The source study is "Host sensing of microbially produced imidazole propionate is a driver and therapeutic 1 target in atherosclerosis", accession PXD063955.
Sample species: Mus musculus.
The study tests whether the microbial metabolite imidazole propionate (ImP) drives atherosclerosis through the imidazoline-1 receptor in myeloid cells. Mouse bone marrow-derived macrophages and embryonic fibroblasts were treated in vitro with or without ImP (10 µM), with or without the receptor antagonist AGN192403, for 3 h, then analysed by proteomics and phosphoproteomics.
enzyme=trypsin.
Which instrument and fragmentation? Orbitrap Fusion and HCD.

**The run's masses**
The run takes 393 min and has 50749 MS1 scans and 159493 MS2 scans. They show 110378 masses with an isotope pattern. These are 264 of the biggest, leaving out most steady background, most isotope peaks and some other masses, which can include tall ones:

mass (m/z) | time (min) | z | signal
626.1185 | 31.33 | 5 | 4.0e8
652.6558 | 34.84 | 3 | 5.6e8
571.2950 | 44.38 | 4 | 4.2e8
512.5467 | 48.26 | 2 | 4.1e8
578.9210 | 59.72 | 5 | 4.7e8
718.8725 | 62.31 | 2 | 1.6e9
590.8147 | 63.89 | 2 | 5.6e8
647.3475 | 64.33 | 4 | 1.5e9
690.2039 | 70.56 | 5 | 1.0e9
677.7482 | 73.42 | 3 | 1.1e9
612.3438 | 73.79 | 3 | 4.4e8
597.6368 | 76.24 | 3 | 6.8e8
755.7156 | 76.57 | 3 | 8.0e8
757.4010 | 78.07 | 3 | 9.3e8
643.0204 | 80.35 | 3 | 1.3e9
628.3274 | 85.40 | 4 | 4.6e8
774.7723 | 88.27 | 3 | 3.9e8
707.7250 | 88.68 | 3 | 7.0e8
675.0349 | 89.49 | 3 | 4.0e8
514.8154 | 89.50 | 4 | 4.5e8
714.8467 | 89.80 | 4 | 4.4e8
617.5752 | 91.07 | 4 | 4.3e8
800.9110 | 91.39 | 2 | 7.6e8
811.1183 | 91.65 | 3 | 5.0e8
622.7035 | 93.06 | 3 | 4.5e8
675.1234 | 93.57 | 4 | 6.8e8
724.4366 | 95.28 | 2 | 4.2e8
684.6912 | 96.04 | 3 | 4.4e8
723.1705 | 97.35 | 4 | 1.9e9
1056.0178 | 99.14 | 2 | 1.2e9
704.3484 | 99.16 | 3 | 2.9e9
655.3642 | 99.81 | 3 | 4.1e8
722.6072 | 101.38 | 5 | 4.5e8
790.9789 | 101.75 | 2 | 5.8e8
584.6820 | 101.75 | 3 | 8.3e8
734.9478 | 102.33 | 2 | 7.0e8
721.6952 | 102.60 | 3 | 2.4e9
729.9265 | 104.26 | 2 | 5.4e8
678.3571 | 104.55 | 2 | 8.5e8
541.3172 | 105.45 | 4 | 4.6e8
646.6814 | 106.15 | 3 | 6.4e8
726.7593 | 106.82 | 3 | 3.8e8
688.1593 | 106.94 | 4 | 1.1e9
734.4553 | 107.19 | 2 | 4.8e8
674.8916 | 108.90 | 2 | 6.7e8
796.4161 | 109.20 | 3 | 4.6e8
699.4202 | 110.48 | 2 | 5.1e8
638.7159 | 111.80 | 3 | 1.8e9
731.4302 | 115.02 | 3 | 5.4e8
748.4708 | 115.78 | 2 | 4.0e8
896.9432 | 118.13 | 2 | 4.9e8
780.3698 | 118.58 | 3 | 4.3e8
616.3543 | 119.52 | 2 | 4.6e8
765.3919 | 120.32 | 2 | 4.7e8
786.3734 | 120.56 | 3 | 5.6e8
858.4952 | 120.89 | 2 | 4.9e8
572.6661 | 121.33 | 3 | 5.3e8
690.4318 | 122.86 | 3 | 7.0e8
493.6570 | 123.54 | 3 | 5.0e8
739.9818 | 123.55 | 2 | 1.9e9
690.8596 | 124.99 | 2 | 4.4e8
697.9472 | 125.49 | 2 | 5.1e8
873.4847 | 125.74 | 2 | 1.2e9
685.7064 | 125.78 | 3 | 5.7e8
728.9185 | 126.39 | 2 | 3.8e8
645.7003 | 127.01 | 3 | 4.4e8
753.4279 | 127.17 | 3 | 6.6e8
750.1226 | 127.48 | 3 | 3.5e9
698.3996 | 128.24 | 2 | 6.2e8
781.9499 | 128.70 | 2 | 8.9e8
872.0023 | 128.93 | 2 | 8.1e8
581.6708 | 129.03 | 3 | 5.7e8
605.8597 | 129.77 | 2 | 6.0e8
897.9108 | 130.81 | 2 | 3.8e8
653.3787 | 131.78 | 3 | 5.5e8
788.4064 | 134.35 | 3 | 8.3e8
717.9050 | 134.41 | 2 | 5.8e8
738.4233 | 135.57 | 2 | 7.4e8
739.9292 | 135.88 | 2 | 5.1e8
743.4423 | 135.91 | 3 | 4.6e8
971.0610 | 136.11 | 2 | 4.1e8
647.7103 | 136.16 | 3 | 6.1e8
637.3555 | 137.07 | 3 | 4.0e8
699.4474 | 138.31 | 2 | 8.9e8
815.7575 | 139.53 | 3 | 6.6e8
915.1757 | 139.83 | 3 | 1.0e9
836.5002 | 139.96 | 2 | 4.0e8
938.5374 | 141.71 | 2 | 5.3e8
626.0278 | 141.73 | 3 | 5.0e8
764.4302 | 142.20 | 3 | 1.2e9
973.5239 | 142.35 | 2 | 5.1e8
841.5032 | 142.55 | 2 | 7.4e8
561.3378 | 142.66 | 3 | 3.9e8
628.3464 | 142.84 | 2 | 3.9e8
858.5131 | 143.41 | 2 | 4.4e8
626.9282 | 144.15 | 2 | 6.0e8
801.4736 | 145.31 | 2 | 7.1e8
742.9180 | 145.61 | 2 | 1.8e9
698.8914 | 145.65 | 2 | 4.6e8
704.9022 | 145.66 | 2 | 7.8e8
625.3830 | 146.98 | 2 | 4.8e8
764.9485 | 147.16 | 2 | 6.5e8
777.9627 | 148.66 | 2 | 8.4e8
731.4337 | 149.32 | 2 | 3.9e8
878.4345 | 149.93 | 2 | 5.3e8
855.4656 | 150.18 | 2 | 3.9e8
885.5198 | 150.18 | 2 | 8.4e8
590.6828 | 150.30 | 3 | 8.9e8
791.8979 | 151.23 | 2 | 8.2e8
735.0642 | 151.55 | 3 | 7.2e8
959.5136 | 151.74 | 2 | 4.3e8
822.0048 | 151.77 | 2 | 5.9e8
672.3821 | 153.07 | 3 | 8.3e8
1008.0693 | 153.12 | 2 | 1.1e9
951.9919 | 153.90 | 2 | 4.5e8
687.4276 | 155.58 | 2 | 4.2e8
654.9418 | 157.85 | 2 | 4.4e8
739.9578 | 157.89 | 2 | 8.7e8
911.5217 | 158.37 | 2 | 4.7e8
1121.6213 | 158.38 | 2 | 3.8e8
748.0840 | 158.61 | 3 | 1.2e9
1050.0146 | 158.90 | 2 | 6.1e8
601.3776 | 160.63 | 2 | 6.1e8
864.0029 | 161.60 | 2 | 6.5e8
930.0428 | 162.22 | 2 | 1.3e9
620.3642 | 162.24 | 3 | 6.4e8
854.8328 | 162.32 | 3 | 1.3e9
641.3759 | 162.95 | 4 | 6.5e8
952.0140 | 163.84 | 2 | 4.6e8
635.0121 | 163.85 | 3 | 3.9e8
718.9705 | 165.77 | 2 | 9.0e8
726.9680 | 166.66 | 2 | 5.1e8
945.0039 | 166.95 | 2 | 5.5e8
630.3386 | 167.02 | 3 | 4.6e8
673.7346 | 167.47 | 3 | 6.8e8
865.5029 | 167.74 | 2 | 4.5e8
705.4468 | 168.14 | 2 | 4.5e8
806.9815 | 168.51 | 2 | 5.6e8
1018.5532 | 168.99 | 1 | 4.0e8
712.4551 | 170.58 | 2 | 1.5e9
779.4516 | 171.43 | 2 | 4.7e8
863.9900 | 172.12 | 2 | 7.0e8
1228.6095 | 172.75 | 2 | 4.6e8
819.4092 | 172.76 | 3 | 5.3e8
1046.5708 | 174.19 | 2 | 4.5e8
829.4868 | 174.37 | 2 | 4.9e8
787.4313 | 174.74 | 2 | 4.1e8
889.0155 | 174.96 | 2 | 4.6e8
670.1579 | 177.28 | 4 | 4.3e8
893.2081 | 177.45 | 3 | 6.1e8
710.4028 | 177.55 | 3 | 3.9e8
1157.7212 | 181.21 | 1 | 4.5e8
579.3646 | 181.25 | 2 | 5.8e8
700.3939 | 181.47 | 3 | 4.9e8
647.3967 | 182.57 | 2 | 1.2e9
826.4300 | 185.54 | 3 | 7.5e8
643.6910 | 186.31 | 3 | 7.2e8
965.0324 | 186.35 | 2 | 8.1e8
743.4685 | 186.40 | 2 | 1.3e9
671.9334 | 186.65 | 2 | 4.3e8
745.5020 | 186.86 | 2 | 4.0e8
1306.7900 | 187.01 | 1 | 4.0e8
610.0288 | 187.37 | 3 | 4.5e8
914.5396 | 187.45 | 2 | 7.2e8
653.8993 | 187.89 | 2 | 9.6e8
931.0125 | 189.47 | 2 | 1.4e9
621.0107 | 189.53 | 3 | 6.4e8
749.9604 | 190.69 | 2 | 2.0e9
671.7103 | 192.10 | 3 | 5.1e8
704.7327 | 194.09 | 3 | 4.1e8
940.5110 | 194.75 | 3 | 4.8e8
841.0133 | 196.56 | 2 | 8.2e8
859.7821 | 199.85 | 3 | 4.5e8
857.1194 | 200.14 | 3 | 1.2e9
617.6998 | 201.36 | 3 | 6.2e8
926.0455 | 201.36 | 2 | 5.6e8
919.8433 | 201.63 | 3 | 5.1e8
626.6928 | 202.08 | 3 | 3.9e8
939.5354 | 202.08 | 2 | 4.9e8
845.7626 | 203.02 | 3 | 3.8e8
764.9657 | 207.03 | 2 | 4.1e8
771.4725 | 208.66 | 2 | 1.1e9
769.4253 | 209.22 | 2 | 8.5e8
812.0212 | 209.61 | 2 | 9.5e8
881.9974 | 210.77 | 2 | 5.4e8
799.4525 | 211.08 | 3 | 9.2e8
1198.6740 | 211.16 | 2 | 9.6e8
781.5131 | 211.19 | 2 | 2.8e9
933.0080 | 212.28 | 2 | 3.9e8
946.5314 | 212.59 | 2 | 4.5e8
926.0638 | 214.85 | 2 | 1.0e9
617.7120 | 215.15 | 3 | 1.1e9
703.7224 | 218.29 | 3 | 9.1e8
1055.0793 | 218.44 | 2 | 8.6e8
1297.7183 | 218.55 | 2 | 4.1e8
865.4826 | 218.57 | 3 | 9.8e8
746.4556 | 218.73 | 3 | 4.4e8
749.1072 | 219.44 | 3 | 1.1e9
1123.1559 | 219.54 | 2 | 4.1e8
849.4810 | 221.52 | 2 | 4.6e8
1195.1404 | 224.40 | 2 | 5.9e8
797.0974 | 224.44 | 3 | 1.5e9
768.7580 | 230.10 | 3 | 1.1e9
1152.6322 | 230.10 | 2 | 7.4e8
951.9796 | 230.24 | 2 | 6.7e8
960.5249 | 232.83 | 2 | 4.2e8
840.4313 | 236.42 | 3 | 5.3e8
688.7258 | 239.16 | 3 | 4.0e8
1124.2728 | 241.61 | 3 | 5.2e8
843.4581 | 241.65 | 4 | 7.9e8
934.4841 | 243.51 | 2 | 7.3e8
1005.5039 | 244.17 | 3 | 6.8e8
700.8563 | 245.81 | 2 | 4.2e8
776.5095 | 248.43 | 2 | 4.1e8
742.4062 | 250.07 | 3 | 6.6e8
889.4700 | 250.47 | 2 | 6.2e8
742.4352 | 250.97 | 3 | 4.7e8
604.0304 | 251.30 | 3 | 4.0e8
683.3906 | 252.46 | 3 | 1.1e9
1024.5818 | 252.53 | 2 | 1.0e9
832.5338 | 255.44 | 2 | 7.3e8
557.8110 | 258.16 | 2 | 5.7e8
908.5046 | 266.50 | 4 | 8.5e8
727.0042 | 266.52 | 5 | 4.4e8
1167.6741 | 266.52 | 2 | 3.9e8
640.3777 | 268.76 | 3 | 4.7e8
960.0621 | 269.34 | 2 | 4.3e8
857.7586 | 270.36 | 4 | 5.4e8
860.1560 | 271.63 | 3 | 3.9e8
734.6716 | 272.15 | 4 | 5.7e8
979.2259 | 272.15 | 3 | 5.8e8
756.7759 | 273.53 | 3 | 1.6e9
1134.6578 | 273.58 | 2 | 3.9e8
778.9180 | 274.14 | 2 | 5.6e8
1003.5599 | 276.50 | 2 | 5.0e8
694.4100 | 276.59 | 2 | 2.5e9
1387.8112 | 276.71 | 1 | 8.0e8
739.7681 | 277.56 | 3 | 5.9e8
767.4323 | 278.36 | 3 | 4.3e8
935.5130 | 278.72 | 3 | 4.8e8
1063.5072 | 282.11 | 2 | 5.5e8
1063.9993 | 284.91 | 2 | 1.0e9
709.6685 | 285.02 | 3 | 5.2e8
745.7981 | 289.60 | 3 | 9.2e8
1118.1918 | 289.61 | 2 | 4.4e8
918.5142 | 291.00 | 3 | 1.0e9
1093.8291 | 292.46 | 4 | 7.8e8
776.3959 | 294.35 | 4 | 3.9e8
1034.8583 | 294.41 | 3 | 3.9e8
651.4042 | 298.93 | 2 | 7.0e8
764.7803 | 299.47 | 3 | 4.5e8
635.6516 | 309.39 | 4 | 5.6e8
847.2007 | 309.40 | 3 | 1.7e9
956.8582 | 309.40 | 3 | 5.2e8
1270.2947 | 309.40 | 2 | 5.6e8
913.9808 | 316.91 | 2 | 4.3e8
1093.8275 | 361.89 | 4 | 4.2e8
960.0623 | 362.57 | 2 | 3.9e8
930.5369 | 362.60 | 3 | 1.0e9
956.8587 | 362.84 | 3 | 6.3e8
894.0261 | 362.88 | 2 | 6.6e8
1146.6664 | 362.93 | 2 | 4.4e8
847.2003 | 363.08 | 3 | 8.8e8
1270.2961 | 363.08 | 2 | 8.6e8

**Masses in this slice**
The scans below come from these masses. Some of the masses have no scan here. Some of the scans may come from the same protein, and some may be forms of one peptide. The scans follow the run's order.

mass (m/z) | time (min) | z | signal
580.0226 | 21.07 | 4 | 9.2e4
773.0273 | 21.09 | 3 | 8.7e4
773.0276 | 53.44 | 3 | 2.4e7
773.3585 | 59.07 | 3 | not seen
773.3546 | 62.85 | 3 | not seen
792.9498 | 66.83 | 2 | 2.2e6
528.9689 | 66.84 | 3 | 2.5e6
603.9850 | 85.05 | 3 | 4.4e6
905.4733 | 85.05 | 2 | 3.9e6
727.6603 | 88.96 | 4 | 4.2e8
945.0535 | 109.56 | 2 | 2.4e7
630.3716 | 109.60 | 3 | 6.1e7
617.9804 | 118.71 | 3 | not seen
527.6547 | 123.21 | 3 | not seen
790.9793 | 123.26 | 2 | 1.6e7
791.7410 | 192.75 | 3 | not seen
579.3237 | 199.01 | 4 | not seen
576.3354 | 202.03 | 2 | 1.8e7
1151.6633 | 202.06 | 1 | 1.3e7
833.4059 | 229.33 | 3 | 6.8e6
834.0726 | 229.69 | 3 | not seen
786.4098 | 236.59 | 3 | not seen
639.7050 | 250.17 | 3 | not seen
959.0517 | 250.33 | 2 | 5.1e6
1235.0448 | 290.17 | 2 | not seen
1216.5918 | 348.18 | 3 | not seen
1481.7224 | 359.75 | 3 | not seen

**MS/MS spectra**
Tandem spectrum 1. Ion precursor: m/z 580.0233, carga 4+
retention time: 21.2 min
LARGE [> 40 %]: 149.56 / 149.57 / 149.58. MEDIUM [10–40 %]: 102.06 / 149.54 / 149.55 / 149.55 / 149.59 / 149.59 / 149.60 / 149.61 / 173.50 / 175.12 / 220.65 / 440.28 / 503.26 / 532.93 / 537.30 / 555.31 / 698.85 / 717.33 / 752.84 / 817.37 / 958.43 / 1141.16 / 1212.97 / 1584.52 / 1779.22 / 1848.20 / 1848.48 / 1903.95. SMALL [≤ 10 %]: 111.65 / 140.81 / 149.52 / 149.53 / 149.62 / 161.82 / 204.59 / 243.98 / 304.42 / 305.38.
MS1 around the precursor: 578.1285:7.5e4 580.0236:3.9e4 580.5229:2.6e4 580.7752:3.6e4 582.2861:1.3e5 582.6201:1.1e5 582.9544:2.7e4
Putative peptide: (tmtpro)-YSEEANRIEEC(cam)EQAER, probability 0.90
Fragment annotation: y1 175.12 | y4 503.26 | y11^2+ 717.33 | y12^2+ 752.84 | y13^2+ 817.37 | b2 555.31 | b9^2+ 698.85 | b2-H2O 537.30 | a1 440.28 | immonium E 102.06

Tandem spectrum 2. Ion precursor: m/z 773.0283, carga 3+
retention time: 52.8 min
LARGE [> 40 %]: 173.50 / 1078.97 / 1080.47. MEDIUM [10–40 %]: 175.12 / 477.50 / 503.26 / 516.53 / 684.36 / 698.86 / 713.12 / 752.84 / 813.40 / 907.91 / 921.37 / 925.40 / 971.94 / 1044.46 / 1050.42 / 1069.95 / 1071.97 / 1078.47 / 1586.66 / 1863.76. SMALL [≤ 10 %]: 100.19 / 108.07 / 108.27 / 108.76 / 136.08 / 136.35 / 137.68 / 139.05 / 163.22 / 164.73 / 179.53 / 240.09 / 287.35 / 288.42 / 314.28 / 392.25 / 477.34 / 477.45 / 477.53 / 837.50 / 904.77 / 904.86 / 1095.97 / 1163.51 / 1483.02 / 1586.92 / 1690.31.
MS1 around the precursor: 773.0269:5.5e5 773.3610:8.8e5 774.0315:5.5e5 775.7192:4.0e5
Same neutral mass as scan 1, in a different charge state, but 32 min later. Recurring here: that scan's b9^2+, y1, y4 and y12^2+.
Putative peptide: (tmtpro)-YSEEANRIEEC(cam)EQAER, probability 0.99
Fragment annotation: y1 175.12 | y4 503.26 | y7 921.37 | y8 1050.42 | y9 1163.51 | y12^2+ 752.84 | y15^2+ 925.40 | b3 684.36 | b4 813.40 | b9^2+ 698.86 | b12^2+ 907.91 | b13^2+ 971.94 | b15^2+ 1071.97 | immonium Y 136.08

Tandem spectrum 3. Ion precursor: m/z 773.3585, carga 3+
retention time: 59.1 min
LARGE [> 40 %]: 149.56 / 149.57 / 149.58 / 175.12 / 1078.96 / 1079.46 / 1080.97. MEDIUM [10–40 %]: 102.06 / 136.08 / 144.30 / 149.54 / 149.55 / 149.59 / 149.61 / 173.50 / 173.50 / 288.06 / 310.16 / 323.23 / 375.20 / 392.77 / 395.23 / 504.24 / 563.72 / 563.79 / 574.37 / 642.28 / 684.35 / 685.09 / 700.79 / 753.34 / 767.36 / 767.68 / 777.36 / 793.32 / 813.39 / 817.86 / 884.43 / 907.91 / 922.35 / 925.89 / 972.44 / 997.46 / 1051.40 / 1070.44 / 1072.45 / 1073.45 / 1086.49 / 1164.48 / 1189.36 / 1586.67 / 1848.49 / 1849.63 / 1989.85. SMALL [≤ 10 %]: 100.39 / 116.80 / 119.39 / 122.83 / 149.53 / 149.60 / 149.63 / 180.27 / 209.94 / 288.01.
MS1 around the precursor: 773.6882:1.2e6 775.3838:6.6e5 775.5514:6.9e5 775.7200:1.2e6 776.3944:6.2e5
Against scan 1, the neutral mass is about 0.99 Da heavier. Shared peaks include scan 1's y1. Shifted by that mass, divided by the ion's charge: that scan's y4 to 504.24, y12^2+ to 753.34, y13^2+ to 817.86.
Putative peptide: (tmtpro)-YSEEANRIEEC(cam)EQ(deam)AER, probability 0.99
Fragment annotation: y1 175.12 | y3 375.20 | y4 504.24 | y6 793.32 | y7 922.35 | y8 1051.40 | y9 1164.48 | y12^2+ 753.34 | y13^2+ 817.86 | y15^2+ 925.89 | b3 684.35 | b4 813.39 | b5 884.43 | b12^2+ 907.91 | b13^2+ 972.44 | p-H2O^3+ 767.36 | p-NH3^3+ 767.68 | immonium E 102.06 | immonium Y 136.08

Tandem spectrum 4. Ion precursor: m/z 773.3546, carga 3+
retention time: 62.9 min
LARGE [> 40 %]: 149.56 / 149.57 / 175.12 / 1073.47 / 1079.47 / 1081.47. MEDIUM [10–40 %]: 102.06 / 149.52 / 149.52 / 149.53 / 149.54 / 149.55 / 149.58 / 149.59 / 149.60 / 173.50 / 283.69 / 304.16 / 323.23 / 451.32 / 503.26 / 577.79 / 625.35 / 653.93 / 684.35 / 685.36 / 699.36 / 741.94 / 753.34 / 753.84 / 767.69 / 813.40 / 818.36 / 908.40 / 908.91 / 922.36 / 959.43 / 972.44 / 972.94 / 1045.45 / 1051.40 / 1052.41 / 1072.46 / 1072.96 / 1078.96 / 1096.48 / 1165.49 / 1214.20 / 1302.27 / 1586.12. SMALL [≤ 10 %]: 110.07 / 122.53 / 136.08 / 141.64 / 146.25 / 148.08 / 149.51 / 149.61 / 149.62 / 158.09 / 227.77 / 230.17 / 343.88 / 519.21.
Putative peptide: unidentified

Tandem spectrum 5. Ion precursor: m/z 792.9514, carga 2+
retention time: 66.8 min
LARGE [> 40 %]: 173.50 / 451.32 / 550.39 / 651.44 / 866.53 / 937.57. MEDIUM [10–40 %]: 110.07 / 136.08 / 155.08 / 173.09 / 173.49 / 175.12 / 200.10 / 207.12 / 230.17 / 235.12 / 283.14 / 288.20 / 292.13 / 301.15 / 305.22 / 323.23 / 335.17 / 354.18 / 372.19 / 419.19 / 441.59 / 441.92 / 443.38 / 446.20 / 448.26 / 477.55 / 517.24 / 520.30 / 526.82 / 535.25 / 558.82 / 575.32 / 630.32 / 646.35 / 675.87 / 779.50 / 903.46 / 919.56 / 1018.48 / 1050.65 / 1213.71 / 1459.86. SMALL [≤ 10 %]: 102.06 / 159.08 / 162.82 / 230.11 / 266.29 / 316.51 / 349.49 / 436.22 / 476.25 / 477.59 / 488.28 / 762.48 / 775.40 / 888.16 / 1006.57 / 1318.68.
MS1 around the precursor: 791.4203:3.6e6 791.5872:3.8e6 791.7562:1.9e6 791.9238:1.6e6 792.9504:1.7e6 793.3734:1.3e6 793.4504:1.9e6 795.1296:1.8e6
Putative peptide: ATAGAYIASQTVK(tmtpro), probability 0.98
Fragment annotation: y1 451.32 | y2 550.39 | y3 651.44 | y4 779.50 | y5 866.53 | y6 937.57 | y7 1050.65 | y8 1213.71 | b2 173.09 | b4 301.15 | b5 372.19 | b6 535.25 | y6-H2O 919.56 | b2-H2O 155.08 | b4-H2O 283.14 | b5-H2O 354.18 | b6-H2O 517.24 | b7-H2O 630.32 | internal AS 159.08 | internal AGA 200.10 | internal QT 230.11 | internal GAY 292.13 | immonium Y 136.08 | whole tag 305.22

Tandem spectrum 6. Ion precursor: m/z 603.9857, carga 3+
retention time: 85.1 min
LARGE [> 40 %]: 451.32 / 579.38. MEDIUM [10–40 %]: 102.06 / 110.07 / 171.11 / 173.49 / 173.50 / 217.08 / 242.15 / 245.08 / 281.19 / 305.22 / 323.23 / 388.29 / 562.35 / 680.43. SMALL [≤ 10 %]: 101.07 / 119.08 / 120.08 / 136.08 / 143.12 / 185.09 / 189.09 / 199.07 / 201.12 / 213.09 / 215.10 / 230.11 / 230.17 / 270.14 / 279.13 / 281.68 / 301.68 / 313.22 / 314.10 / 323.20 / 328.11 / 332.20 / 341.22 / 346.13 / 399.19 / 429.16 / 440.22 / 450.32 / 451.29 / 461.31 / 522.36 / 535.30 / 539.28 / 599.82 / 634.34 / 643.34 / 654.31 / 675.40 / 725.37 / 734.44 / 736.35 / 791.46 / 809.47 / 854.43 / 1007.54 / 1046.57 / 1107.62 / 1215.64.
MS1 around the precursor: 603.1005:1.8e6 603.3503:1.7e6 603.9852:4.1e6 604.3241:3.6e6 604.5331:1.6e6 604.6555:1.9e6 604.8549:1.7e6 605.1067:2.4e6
Putative peptide: LGAVDESLSEETQK(tmtpro), probability 0.99
Fragment annotation: y1 451.32 | y2 579.38 | y3 680.43 | y4 809.47 | b2 171.11 | b3 242.15 | b4 341.22 | y2-NH3 562.35 | y2-NH3^2+ 281.68 | y3-NH3^2+ 332.20 | y4-H2O 791.46 | y6-H2O 1007.54 | b7-H2O 654.31 | b9-H2O 854.43 | a2 143.12 | a4 313.22 | internal ES-CO 189.09 | internal ES-H2O 199.07 | internal SL 201.12 | internal VD 215.10 | internal ES 217.08 | internal TQ 230.11 | internal DE 245.08 | internal SEE-H2O 328.11 | internal SEE 346.13 | immonium Q 101.07 | immonium E 102.06 | whole tag 305.22

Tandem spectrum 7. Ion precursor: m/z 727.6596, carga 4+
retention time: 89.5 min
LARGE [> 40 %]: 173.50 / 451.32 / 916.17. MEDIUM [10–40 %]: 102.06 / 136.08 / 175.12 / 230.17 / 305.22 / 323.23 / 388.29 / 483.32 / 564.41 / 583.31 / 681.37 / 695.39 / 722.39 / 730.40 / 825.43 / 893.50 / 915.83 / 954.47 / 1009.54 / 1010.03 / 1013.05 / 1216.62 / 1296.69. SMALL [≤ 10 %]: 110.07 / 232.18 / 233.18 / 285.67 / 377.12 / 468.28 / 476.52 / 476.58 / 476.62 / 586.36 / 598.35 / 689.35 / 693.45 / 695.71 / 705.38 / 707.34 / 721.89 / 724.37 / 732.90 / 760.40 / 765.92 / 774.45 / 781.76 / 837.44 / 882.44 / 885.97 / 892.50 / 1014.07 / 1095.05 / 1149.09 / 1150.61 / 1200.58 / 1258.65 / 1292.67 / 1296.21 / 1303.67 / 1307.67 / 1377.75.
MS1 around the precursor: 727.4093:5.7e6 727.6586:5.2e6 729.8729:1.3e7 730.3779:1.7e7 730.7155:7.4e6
Putative peptide: unassigned

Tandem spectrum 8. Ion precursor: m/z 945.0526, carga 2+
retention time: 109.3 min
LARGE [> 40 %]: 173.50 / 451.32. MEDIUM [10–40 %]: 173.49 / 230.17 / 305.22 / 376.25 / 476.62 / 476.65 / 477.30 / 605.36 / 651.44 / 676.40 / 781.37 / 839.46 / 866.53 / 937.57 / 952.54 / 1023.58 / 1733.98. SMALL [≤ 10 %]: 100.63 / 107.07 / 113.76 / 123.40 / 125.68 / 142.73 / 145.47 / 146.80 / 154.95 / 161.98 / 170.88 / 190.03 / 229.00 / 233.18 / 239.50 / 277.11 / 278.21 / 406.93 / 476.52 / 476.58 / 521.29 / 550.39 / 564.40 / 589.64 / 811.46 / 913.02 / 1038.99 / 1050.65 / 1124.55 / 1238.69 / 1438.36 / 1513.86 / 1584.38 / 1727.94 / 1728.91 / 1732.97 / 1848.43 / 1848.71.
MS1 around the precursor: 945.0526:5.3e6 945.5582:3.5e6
Relative to scan 5, this peptide measures about 304.20 Da heavier. Recurring here: scan 5's y1, y2, y3, y5, y6 and y7. Moved by the same mass: scan 5's b2 to 477.30, b4 to 605.36, b5 to 676.40, b6 to 839.46.
Putative peptide: (tmtpro)-ATAGAYIASQTVK(tmtpro), probability 0.99
Fragment annotation: y1 451.32 | y2 550.39 | y3 651.44 | y5 866.53 | y6 937.57 | y7 1050.65 | y12 1513.86 | b1 376.25 | b2 477.30 | b4 605.36 | b5 676.40 | b6 839.46 | b7 952.54 | b8 1023.58 | b10 1238.69 | a6 811.46 | whole tag 305.22

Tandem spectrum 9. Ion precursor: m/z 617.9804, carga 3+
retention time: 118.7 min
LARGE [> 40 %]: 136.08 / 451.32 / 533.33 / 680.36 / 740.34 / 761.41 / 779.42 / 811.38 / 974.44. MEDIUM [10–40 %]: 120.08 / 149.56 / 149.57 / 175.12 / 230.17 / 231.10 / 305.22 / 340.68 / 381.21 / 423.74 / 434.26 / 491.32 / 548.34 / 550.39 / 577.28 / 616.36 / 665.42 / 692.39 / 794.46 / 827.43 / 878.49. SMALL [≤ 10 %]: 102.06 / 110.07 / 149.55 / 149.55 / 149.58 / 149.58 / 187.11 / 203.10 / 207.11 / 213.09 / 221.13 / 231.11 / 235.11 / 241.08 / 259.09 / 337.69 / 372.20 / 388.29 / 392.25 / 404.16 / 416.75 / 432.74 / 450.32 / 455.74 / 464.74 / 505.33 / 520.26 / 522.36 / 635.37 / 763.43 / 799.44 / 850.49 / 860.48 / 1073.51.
Putative peptide: (tmtpro)-SVGSGSVYAYGVMDR, probability 0.99
Fragment annotation: y1 175.12 | y4 520.26 | y5 577.28 | y6 740.34 | y7 811.38 | y8 974.44 | y9 1073.51 | b1 392.25 | b2 491.32 | b3 548.34 | b4 635.37 | b5 692.39 | b6 779.42 | b7 878.49 | y3-NH3 404.16 | b6-H2O 761.41 | b7-H2O 860.48 | a7 850.49 | immonium Y 136.08 | whole tag 305.22

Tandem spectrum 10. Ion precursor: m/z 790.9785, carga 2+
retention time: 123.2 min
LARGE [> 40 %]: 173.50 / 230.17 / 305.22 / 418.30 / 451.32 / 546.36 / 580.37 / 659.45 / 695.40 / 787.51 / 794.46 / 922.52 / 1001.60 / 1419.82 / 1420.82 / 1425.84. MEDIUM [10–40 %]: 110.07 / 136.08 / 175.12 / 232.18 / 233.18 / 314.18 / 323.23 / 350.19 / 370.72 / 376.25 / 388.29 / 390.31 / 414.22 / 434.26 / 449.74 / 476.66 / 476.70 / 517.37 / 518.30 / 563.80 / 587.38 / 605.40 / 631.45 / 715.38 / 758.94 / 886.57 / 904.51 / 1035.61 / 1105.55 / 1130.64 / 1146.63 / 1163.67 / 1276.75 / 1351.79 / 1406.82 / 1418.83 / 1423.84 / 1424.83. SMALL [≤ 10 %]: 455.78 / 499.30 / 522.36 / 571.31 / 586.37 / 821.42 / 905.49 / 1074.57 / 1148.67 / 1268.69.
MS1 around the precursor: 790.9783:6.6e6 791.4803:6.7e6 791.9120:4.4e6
Putative peptide: (tmtpro)-LQIQVDEK(tmtpro), probability 0.99
Fragment annotation: y1 451.32 | y2 580.37 | y3 695.40 | y4 794.46 | y5 922.52 | y6 1035.61 | y7 1163.67 | b1 418.30 | b2 546.36 | b3 659.45 | b4 787.51 | b5 886.57 | b6 1001.60 | b7 1130.64 | y5-H2O 904.51 | y5-NH3 905.49 | y7-NH3 1146.63 | a1 390.31 | a3 631.45 | whole tag 305.22

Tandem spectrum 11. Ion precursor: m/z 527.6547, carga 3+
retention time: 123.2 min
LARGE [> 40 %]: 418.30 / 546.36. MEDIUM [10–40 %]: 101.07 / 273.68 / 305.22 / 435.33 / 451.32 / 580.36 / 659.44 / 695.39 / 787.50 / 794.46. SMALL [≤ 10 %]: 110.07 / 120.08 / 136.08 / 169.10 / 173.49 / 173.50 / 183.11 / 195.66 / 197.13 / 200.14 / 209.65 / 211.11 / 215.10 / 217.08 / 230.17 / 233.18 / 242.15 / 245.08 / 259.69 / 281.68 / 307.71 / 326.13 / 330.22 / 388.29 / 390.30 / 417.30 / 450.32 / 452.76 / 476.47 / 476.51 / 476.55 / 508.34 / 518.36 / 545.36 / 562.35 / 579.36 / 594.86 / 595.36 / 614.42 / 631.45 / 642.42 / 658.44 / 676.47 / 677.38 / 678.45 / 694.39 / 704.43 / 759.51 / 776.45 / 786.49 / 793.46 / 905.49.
Same neutral mass as scan 10, at another charge and at about the same time. Shared peaks include that scan's b1, b2, b3, b4, y1, y2, y3 and y4.
Putative peptide: (tmtpro)-LQIQVDEK(tmtpro), probability 0.99
Fragment annotation: y1 451.32 | y2 580.36 | y3 695.39 | y4 794.46 | b1 418.30 | b2 546.36 | b3 659.44 | b4 787.50 | y2-H2O 562.35 | y2-H2O^2+ 281.68 | y3-H2O 677.38 | y4-H2O 776.45 | y5-NH3 905.49 | y5-H2O^2+ 452.76 | b3-NH3 642.42 | a1 390.30 | a2 518.36 | a3 631.45 | a4 759.51 | internal VD 215.10 | internal DE-CO 217.08 | internal QI 242.15 | internal DE 245.08 | immonium Q 101.07 | whole tag 305.22

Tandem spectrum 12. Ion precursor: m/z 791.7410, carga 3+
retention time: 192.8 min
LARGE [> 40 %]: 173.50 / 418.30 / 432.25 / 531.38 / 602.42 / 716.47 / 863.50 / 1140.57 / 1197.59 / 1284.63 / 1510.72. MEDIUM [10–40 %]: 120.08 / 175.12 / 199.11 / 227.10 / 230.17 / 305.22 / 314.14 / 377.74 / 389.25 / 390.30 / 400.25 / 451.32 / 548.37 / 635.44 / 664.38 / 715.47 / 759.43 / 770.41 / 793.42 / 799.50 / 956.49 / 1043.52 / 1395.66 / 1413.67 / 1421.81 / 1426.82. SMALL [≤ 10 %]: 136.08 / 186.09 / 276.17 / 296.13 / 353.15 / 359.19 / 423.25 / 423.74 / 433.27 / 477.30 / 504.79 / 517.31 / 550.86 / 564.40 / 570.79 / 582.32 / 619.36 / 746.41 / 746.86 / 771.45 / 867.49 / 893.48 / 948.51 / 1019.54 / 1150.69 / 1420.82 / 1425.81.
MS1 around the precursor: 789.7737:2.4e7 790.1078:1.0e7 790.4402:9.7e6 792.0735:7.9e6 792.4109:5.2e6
Putative peptide: (tmtpro)-LIANM(ox)PESGPSYEFQLTR, probability 0.99
Fragment annotation: y1 175.12 | y2 276.17 | y3 389.25 | y4 517.31 | y5 664.38 | y6 793.42 | y7 956.49 | y8 1043.52 | y9 1140.57 | y9^2+ 570.79 | y10 1197.59 | y11 1284.63 | y12 1413.67 | y13 1510.72 | b1 418.30 | b2 531.38 | b3 602.42 | b4 716.47 | b5 863.50 | y12-H2O 1395.66 | y13-H2O^2+ 746.86 | b5-CH4SO 799.50 | a1 390.30 | p-CH4SO^3+ 770.41 | internal AN 186.09 | internal PE-CO 199.11 | internal PE 227.10 | internal PES-H2O 296.13 | internal PES 314.14 | immonium F 120.08 | immonium Y 136.08 | whole tag 305.22

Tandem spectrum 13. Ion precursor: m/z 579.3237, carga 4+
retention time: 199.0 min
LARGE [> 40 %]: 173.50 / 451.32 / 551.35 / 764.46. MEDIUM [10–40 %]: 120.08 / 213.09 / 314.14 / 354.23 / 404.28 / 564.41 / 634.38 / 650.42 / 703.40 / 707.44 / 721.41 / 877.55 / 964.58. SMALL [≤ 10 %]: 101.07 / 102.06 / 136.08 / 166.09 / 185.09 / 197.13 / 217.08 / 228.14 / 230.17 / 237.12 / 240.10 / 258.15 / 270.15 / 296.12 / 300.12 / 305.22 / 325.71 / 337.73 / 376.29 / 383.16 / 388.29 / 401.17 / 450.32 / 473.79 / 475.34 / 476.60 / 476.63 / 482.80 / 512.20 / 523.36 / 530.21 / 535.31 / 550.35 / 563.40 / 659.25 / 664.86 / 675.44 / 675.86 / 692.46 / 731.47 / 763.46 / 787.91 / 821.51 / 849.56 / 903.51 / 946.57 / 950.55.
Putative peptide: (tmtpro)-VFVGGLSPDTSEEQIK(tmtpro), probability 0.99
Fragment annotation: y1 451.32 | y2 564.41 | y3 692.46 | y4 821.51 | y5 950.55 | y9^2+ 675.86 | b1 404.28 | b2 551.35 | b3 650.42 | b4 707.44 | b5 764.46 | b6 877.55 | b7 964.58 | y3-NH3 675.44 | b7-H2O 946.57 | a1 376.29 | a2 523.36 | a6 849.56 | internal SP 185.09 | internal PD 213.09 | internal DT 217.08 | internal GGL 228.14 | internal GLS 258.15 | internal PDT-H2O 296.12 | internal SPD 300.12 | internal PDT 314.14 | internal SPDT 401.17 | internal PDTSE 530.21 | internal PDTSEE 659.25 | immonium Q 101.07 | immonium E 102.06 | immonium F 120.08 | whole tag 305.22

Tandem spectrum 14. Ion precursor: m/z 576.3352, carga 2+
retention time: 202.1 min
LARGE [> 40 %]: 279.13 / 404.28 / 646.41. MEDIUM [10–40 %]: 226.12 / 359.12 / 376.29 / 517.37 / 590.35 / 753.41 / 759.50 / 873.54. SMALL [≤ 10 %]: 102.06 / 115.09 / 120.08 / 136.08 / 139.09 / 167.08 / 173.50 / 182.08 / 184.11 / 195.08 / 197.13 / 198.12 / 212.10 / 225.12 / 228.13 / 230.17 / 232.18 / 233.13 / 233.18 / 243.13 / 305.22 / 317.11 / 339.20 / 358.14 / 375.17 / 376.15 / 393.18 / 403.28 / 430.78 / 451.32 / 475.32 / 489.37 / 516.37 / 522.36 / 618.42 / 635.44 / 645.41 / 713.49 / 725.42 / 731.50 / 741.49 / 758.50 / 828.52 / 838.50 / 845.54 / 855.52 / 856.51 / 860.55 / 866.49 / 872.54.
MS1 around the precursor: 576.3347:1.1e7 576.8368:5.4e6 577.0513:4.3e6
Putative peptide: (tmtpro)-VIEINPY, probability 0.99
Fragment annotation: y1 182.08 | y2 279.13 | y3 393.18 | b1 404.28 | b2 517.37 | b3 646.41 | b4 759.50 | b5 873.54 | y3-H2O 375.17 | y3-NH3 376.15 | b4-H2O 741.49 | b5-H2O 855.52 | b5-NH3 856.51 | a1 376.29 | a2 489.37 | a3 618.42 | a4 731.50 | a5 845.54 | internal NP-CO 184.11 | internal NP 212.10 | internal IE-H2O 225.12 | internal IN 228.13 | internal IE 243.13 | immonium E 102.06 | immonium Y 136.08 | whole tag 305.22

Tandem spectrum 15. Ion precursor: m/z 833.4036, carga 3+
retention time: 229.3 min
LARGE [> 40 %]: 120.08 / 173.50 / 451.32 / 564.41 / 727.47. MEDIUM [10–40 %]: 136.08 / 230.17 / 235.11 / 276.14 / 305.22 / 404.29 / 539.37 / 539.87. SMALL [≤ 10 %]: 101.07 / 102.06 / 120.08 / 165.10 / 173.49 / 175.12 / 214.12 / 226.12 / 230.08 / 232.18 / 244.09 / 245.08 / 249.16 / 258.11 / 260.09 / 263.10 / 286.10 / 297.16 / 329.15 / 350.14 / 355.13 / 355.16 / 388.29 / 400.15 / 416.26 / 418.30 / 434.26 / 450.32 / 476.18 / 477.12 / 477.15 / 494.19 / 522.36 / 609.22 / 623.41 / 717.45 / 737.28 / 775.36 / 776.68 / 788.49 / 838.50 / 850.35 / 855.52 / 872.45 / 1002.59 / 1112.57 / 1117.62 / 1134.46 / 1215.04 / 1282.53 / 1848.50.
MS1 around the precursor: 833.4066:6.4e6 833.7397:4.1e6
Putative peptide: (tmtpro)-VLEAADGSGIFDEDEDDLQR, probability 0.90
Fragment annotation: y1 175.12 | y3 416.26 | y6 775.36 | y9 1134.46 | b1 404.29 | b4 717.45 | b5 788.49 | immonium Q 101.07 | immonium E 102.06 | immonium F 120.08 | whole tag 305.22

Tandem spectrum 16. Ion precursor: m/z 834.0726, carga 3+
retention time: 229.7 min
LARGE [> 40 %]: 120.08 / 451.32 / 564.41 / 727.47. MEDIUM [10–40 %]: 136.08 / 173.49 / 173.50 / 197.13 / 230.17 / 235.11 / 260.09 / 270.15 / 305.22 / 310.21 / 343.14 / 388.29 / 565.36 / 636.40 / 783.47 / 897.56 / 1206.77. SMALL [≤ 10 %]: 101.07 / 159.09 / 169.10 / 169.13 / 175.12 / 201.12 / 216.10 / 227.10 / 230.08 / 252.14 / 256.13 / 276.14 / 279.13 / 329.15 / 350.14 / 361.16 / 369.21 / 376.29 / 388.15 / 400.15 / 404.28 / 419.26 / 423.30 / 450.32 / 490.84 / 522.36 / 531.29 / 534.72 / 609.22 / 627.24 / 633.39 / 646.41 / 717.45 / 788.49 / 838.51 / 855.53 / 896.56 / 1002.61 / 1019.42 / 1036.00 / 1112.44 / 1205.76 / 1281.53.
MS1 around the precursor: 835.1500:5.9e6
Putative peptide: (tmtpro)-VLEAADGSGIFDEDEDDLQR selected as M+2, probability 0.60; or another sequence or form, probability 0.40
Fragment annotation: y1 175.12 | y4 531.29 | y8 1019.42 | y10 1281.53 | b1 404.28 | b3 646.41 | b4 717.45 | b5 788.49 | a1 376.29 | immonium Q 101.07 | immonium F 120.08 | whole tag 305.22

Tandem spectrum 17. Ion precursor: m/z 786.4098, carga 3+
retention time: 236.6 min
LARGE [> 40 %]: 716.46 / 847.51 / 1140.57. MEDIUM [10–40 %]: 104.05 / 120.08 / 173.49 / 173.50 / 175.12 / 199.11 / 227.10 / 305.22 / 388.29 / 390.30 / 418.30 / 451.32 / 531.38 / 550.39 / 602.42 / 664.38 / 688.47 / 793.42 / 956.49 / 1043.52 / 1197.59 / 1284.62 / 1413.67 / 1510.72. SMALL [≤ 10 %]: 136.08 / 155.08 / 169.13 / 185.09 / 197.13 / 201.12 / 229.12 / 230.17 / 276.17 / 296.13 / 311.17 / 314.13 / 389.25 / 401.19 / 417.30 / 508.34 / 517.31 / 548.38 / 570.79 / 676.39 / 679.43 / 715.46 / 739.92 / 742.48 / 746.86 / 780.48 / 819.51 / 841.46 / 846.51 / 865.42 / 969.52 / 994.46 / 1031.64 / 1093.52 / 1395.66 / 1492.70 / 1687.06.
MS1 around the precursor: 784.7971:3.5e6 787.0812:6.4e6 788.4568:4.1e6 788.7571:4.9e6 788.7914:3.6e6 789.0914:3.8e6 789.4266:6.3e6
Relative to scan 12, this peptide measures about 15.99 Da lighter. Recurring here: scan 12's y7, y8, y9, y9^2+, y10, y11, y12 and y13. Moved by the same mass: that scan's b5 to 847.51.
Putative peptide: (tmtpro)-LIANMPESGPSYEFQLTR, probability 0.99
Fragment annotation: y1 175.12 | y2 276.17 | y3 389.25 | y4 517.31 | y5 664.38 | y6 793.42 | y7 956.49 | y8 1043.52 | y9 1140.57 | y9^2+ 570.79 | y10 1197.59 | y11 1284.62 | y12 1413.67 | y13 1510.72 | b1 418.30 | b2 531.38 | b3 602.42 | b4 716.46 | b5 847.51 | y12-H2O 1395.66 | y13-H2O 1492.70 | y13-H2O^2+ 746.86 | a1 390.30 | a4 688.47 | a5 819.51 | internal GP 155.08 | internal PS 185.09 | internal PE-CO 199.11 | internal PE 227.10 | internal PES-H2O 296.13 | internal PES 314.13 | immonium M 104.05 | immonium F 120.08 | immonium Y 136.08 | whole tag 305.22

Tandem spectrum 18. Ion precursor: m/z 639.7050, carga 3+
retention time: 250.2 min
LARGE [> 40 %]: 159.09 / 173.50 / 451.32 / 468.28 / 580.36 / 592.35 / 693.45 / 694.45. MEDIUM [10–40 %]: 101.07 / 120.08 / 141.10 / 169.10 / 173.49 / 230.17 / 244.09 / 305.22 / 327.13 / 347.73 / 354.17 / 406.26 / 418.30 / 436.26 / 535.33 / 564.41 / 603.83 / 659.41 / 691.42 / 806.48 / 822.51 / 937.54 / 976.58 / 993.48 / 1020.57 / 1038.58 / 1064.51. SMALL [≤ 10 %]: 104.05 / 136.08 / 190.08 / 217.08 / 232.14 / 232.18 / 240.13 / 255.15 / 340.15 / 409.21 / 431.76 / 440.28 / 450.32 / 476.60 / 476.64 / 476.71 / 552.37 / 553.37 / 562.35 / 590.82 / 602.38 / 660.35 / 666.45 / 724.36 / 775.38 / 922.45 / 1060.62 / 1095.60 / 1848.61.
Putative peptide: (tmtpro)-YLLQDTWLEK(tmtpro), probability 0.99
Fragment annotation: y1 451.32 | y2 580.36 | y3 693.45 | y6 1095.60 | b1 468.28 | b3 694.45 | b4 822.51 | b5 937.54 | b6 1038.58 | y2-H2O 562.35 | y4-NH3^2+ 431.76 | b6-H2O 1020.57 | a1 440.28 | a2 553.37 | a3 666.45 | internal DT 217.08 | internal QD 244.09 | immonium Q 101.07 | immonium Y 136.08 | immonium W 159.09 | whole tag 305.22

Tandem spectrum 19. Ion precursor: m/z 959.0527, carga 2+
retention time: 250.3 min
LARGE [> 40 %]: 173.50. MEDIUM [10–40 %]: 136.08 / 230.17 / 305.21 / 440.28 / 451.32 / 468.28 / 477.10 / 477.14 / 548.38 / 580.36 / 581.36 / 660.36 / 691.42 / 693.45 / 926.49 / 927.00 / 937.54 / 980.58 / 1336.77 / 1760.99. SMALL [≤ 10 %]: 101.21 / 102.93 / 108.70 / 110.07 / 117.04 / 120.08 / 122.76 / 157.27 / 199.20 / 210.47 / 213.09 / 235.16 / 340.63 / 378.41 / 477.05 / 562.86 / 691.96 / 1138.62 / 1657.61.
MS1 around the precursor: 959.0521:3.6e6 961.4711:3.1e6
The same neutral mass as scan 18, in a different charge state and at about the same time. The peaks in common include that scan's b1, b5, y1, y2 and y3.
Putative peptide: (tmtpro)-YLLQDTWLEK(tmtpro), probability 0.99
Fragment annotation: y1 451.32 | y2 580.36 | y3 693.45 | y5 980.58 | b1 468.28 | b2 581.36 | b5 937.54 | a1 440.28 | immonium Y 136.08 | whole tag 305.21

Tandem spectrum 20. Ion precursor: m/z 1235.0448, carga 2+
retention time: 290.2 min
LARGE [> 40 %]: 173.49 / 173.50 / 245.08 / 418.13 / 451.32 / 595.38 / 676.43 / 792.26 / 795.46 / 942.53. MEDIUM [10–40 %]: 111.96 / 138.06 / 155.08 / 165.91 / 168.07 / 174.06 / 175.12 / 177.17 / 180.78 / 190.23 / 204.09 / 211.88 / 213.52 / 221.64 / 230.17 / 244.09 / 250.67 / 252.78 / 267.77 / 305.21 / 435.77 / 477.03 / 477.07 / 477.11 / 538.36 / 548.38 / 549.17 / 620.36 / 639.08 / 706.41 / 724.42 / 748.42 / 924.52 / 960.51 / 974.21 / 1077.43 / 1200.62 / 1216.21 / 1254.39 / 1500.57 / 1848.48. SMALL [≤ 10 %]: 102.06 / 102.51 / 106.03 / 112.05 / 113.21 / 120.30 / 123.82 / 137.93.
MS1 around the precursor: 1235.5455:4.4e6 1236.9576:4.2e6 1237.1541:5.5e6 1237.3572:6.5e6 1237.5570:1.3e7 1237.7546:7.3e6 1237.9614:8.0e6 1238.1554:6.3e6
Putative peptide: (ac)-MEDMNEYSNIEEFAEGSK(tmtpro), probability 0.99
Fragment annotation: y1 451.32 | y2 538.36 | y3 595.38 | y4 724.42 | y5 795.46 | y6 942.53 | y8 1200.62 | b1 174.06 | b3 418.13 | b4 549.17 | b6 792.26 | y4-H2O 706.41 | y6-H2O 924.52 | internal NE 244.09 | internal ED 245.08 | immonium E 102.06 | whole tag 305.21

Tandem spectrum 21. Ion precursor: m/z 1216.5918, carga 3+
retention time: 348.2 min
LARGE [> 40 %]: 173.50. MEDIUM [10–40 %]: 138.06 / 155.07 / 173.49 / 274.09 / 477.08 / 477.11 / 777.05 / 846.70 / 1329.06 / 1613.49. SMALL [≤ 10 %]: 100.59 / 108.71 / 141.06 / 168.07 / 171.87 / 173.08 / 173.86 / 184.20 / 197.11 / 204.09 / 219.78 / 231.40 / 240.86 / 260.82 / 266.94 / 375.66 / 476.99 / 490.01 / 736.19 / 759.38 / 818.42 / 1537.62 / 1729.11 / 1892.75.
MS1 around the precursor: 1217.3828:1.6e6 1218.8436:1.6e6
Putative peptide: no peptide assigned

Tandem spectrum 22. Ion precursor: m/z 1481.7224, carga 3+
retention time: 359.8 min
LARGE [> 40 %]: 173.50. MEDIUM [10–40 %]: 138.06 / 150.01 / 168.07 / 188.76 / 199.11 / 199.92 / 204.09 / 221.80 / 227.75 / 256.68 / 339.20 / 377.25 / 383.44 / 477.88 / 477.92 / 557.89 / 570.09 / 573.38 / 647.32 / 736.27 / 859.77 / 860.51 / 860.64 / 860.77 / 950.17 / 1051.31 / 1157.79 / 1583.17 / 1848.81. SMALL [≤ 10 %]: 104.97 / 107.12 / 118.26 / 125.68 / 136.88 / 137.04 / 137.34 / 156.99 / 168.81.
Putative peptide: no reliable match

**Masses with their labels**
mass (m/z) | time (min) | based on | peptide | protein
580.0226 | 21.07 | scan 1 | (tmtpro)-YSEEANRIEEC(cam)EQAER | Ero1a
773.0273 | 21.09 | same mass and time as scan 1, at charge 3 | (tmtpro)-YSEEANRIEEC(cam)EQAER | Ero1a
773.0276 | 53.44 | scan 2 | (tmtpro)-YSEEANRIEEC(cam)EQAER | Ero1a
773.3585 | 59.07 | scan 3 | (tmtpro)-YSEEANRIEEC(cam)EQ(deam)AER | Ero1a
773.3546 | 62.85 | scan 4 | no label | -
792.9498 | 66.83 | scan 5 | ATAGAYIASQTVK(tmtpro) | Psmb5
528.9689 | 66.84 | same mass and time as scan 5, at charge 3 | ATAGAYIASQTVK(tmtpro) | Psmb5
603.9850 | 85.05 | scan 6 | LGAVDESLSEETQK(tmtpro) | Ero1a
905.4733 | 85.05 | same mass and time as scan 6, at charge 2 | LGAVDESLSEETQK(tmtpro) | Ero1a
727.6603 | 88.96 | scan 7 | no label | -
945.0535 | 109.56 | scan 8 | (tmtpro)-ATAGAYIASQTVK(tmtpro) | Psmb5
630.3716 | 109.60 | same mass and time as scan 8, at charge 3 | (tmtpro)-ATAGAYIASQTVK(tmtpro) | Psmb5
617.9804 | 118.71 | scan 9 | (tmtpro)-SVGSGSVYAYGVMDR | Psmb5
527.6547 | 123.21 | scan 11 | (tmtpro)-LQIQVDEK(tmtpro) | Iscu
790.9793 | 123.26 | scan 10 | (tmtpro)-LQIQVDEK(tmtpro) | Iscu
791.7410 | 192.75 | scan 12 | (tmtpro)-LIANM(ox)PESGPSYEFQLTR | Ero1a
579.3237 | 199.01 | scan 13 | (tmtpro)-VFVGGLSPDTSEEQIK(tmtpro) | Hnrnpdl
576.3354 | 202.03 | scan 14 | (tmtpro)-VIEINPY | Psmb5 (or a close relative)
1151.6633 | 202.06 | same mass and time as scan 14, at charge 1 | (tmtpro)-VIEINPY | Psmb5 (or a close relative)
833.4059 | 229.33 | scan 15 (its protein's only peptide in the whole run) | (tmtpro)-VLEAADGSGIFDEDEDDLQR | Atxn3 (rests on one peptide)
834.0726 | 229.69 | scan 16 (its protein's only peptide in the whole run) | (tmtpro)-VLEAADGSGIFDEDEDDLQR selected as M+2 (uncertain) | Atxn3, if the peptide is right (rests on one peptide)
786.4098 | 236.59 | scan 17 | (tmtpro)-LIANMPESGPSYEFQLTR | Ero1a
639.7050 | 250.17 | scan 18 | (tmtpro)-YLLQDTWLEK(tmtpro) | Ero1a
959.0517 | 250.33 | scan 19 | (tmtpro)-YLLQDTWLEK(tmtpro) | Ero1a
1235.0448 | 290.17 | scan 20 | (ac)-MEDMNEYSNIEEFAEGSK(tmtpro) | Hnrnpdl
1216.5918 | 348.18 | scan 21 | no label | -
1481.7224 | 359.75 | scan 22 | no label | -

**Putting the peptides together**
- Scans 1, 2, 3, 6, 12, 17, 18 and 19: 4 peptides of ERO1-like protein alpha (Ero1a, Q8R180). These scans cover residues 120-149, 262-271 and 416-433 of its 464 residues.
- Scans 5, 8, 9 and 14: 3 peptides of Proteasome subunit beta type-5 (Psmb5, O55234). These scans cover residues 79-91, 93-99 and 186-200 of its 264 residues. 1 of the peptides could also come from a close relative.
- Scans 13 and 20: 2 peptides of Heterogeneous nuclear ribonucleoprotein D-like (Hnrnpdl, Q9Z130). These scans cover residues 1-18 and 116-131 of its 301 residues.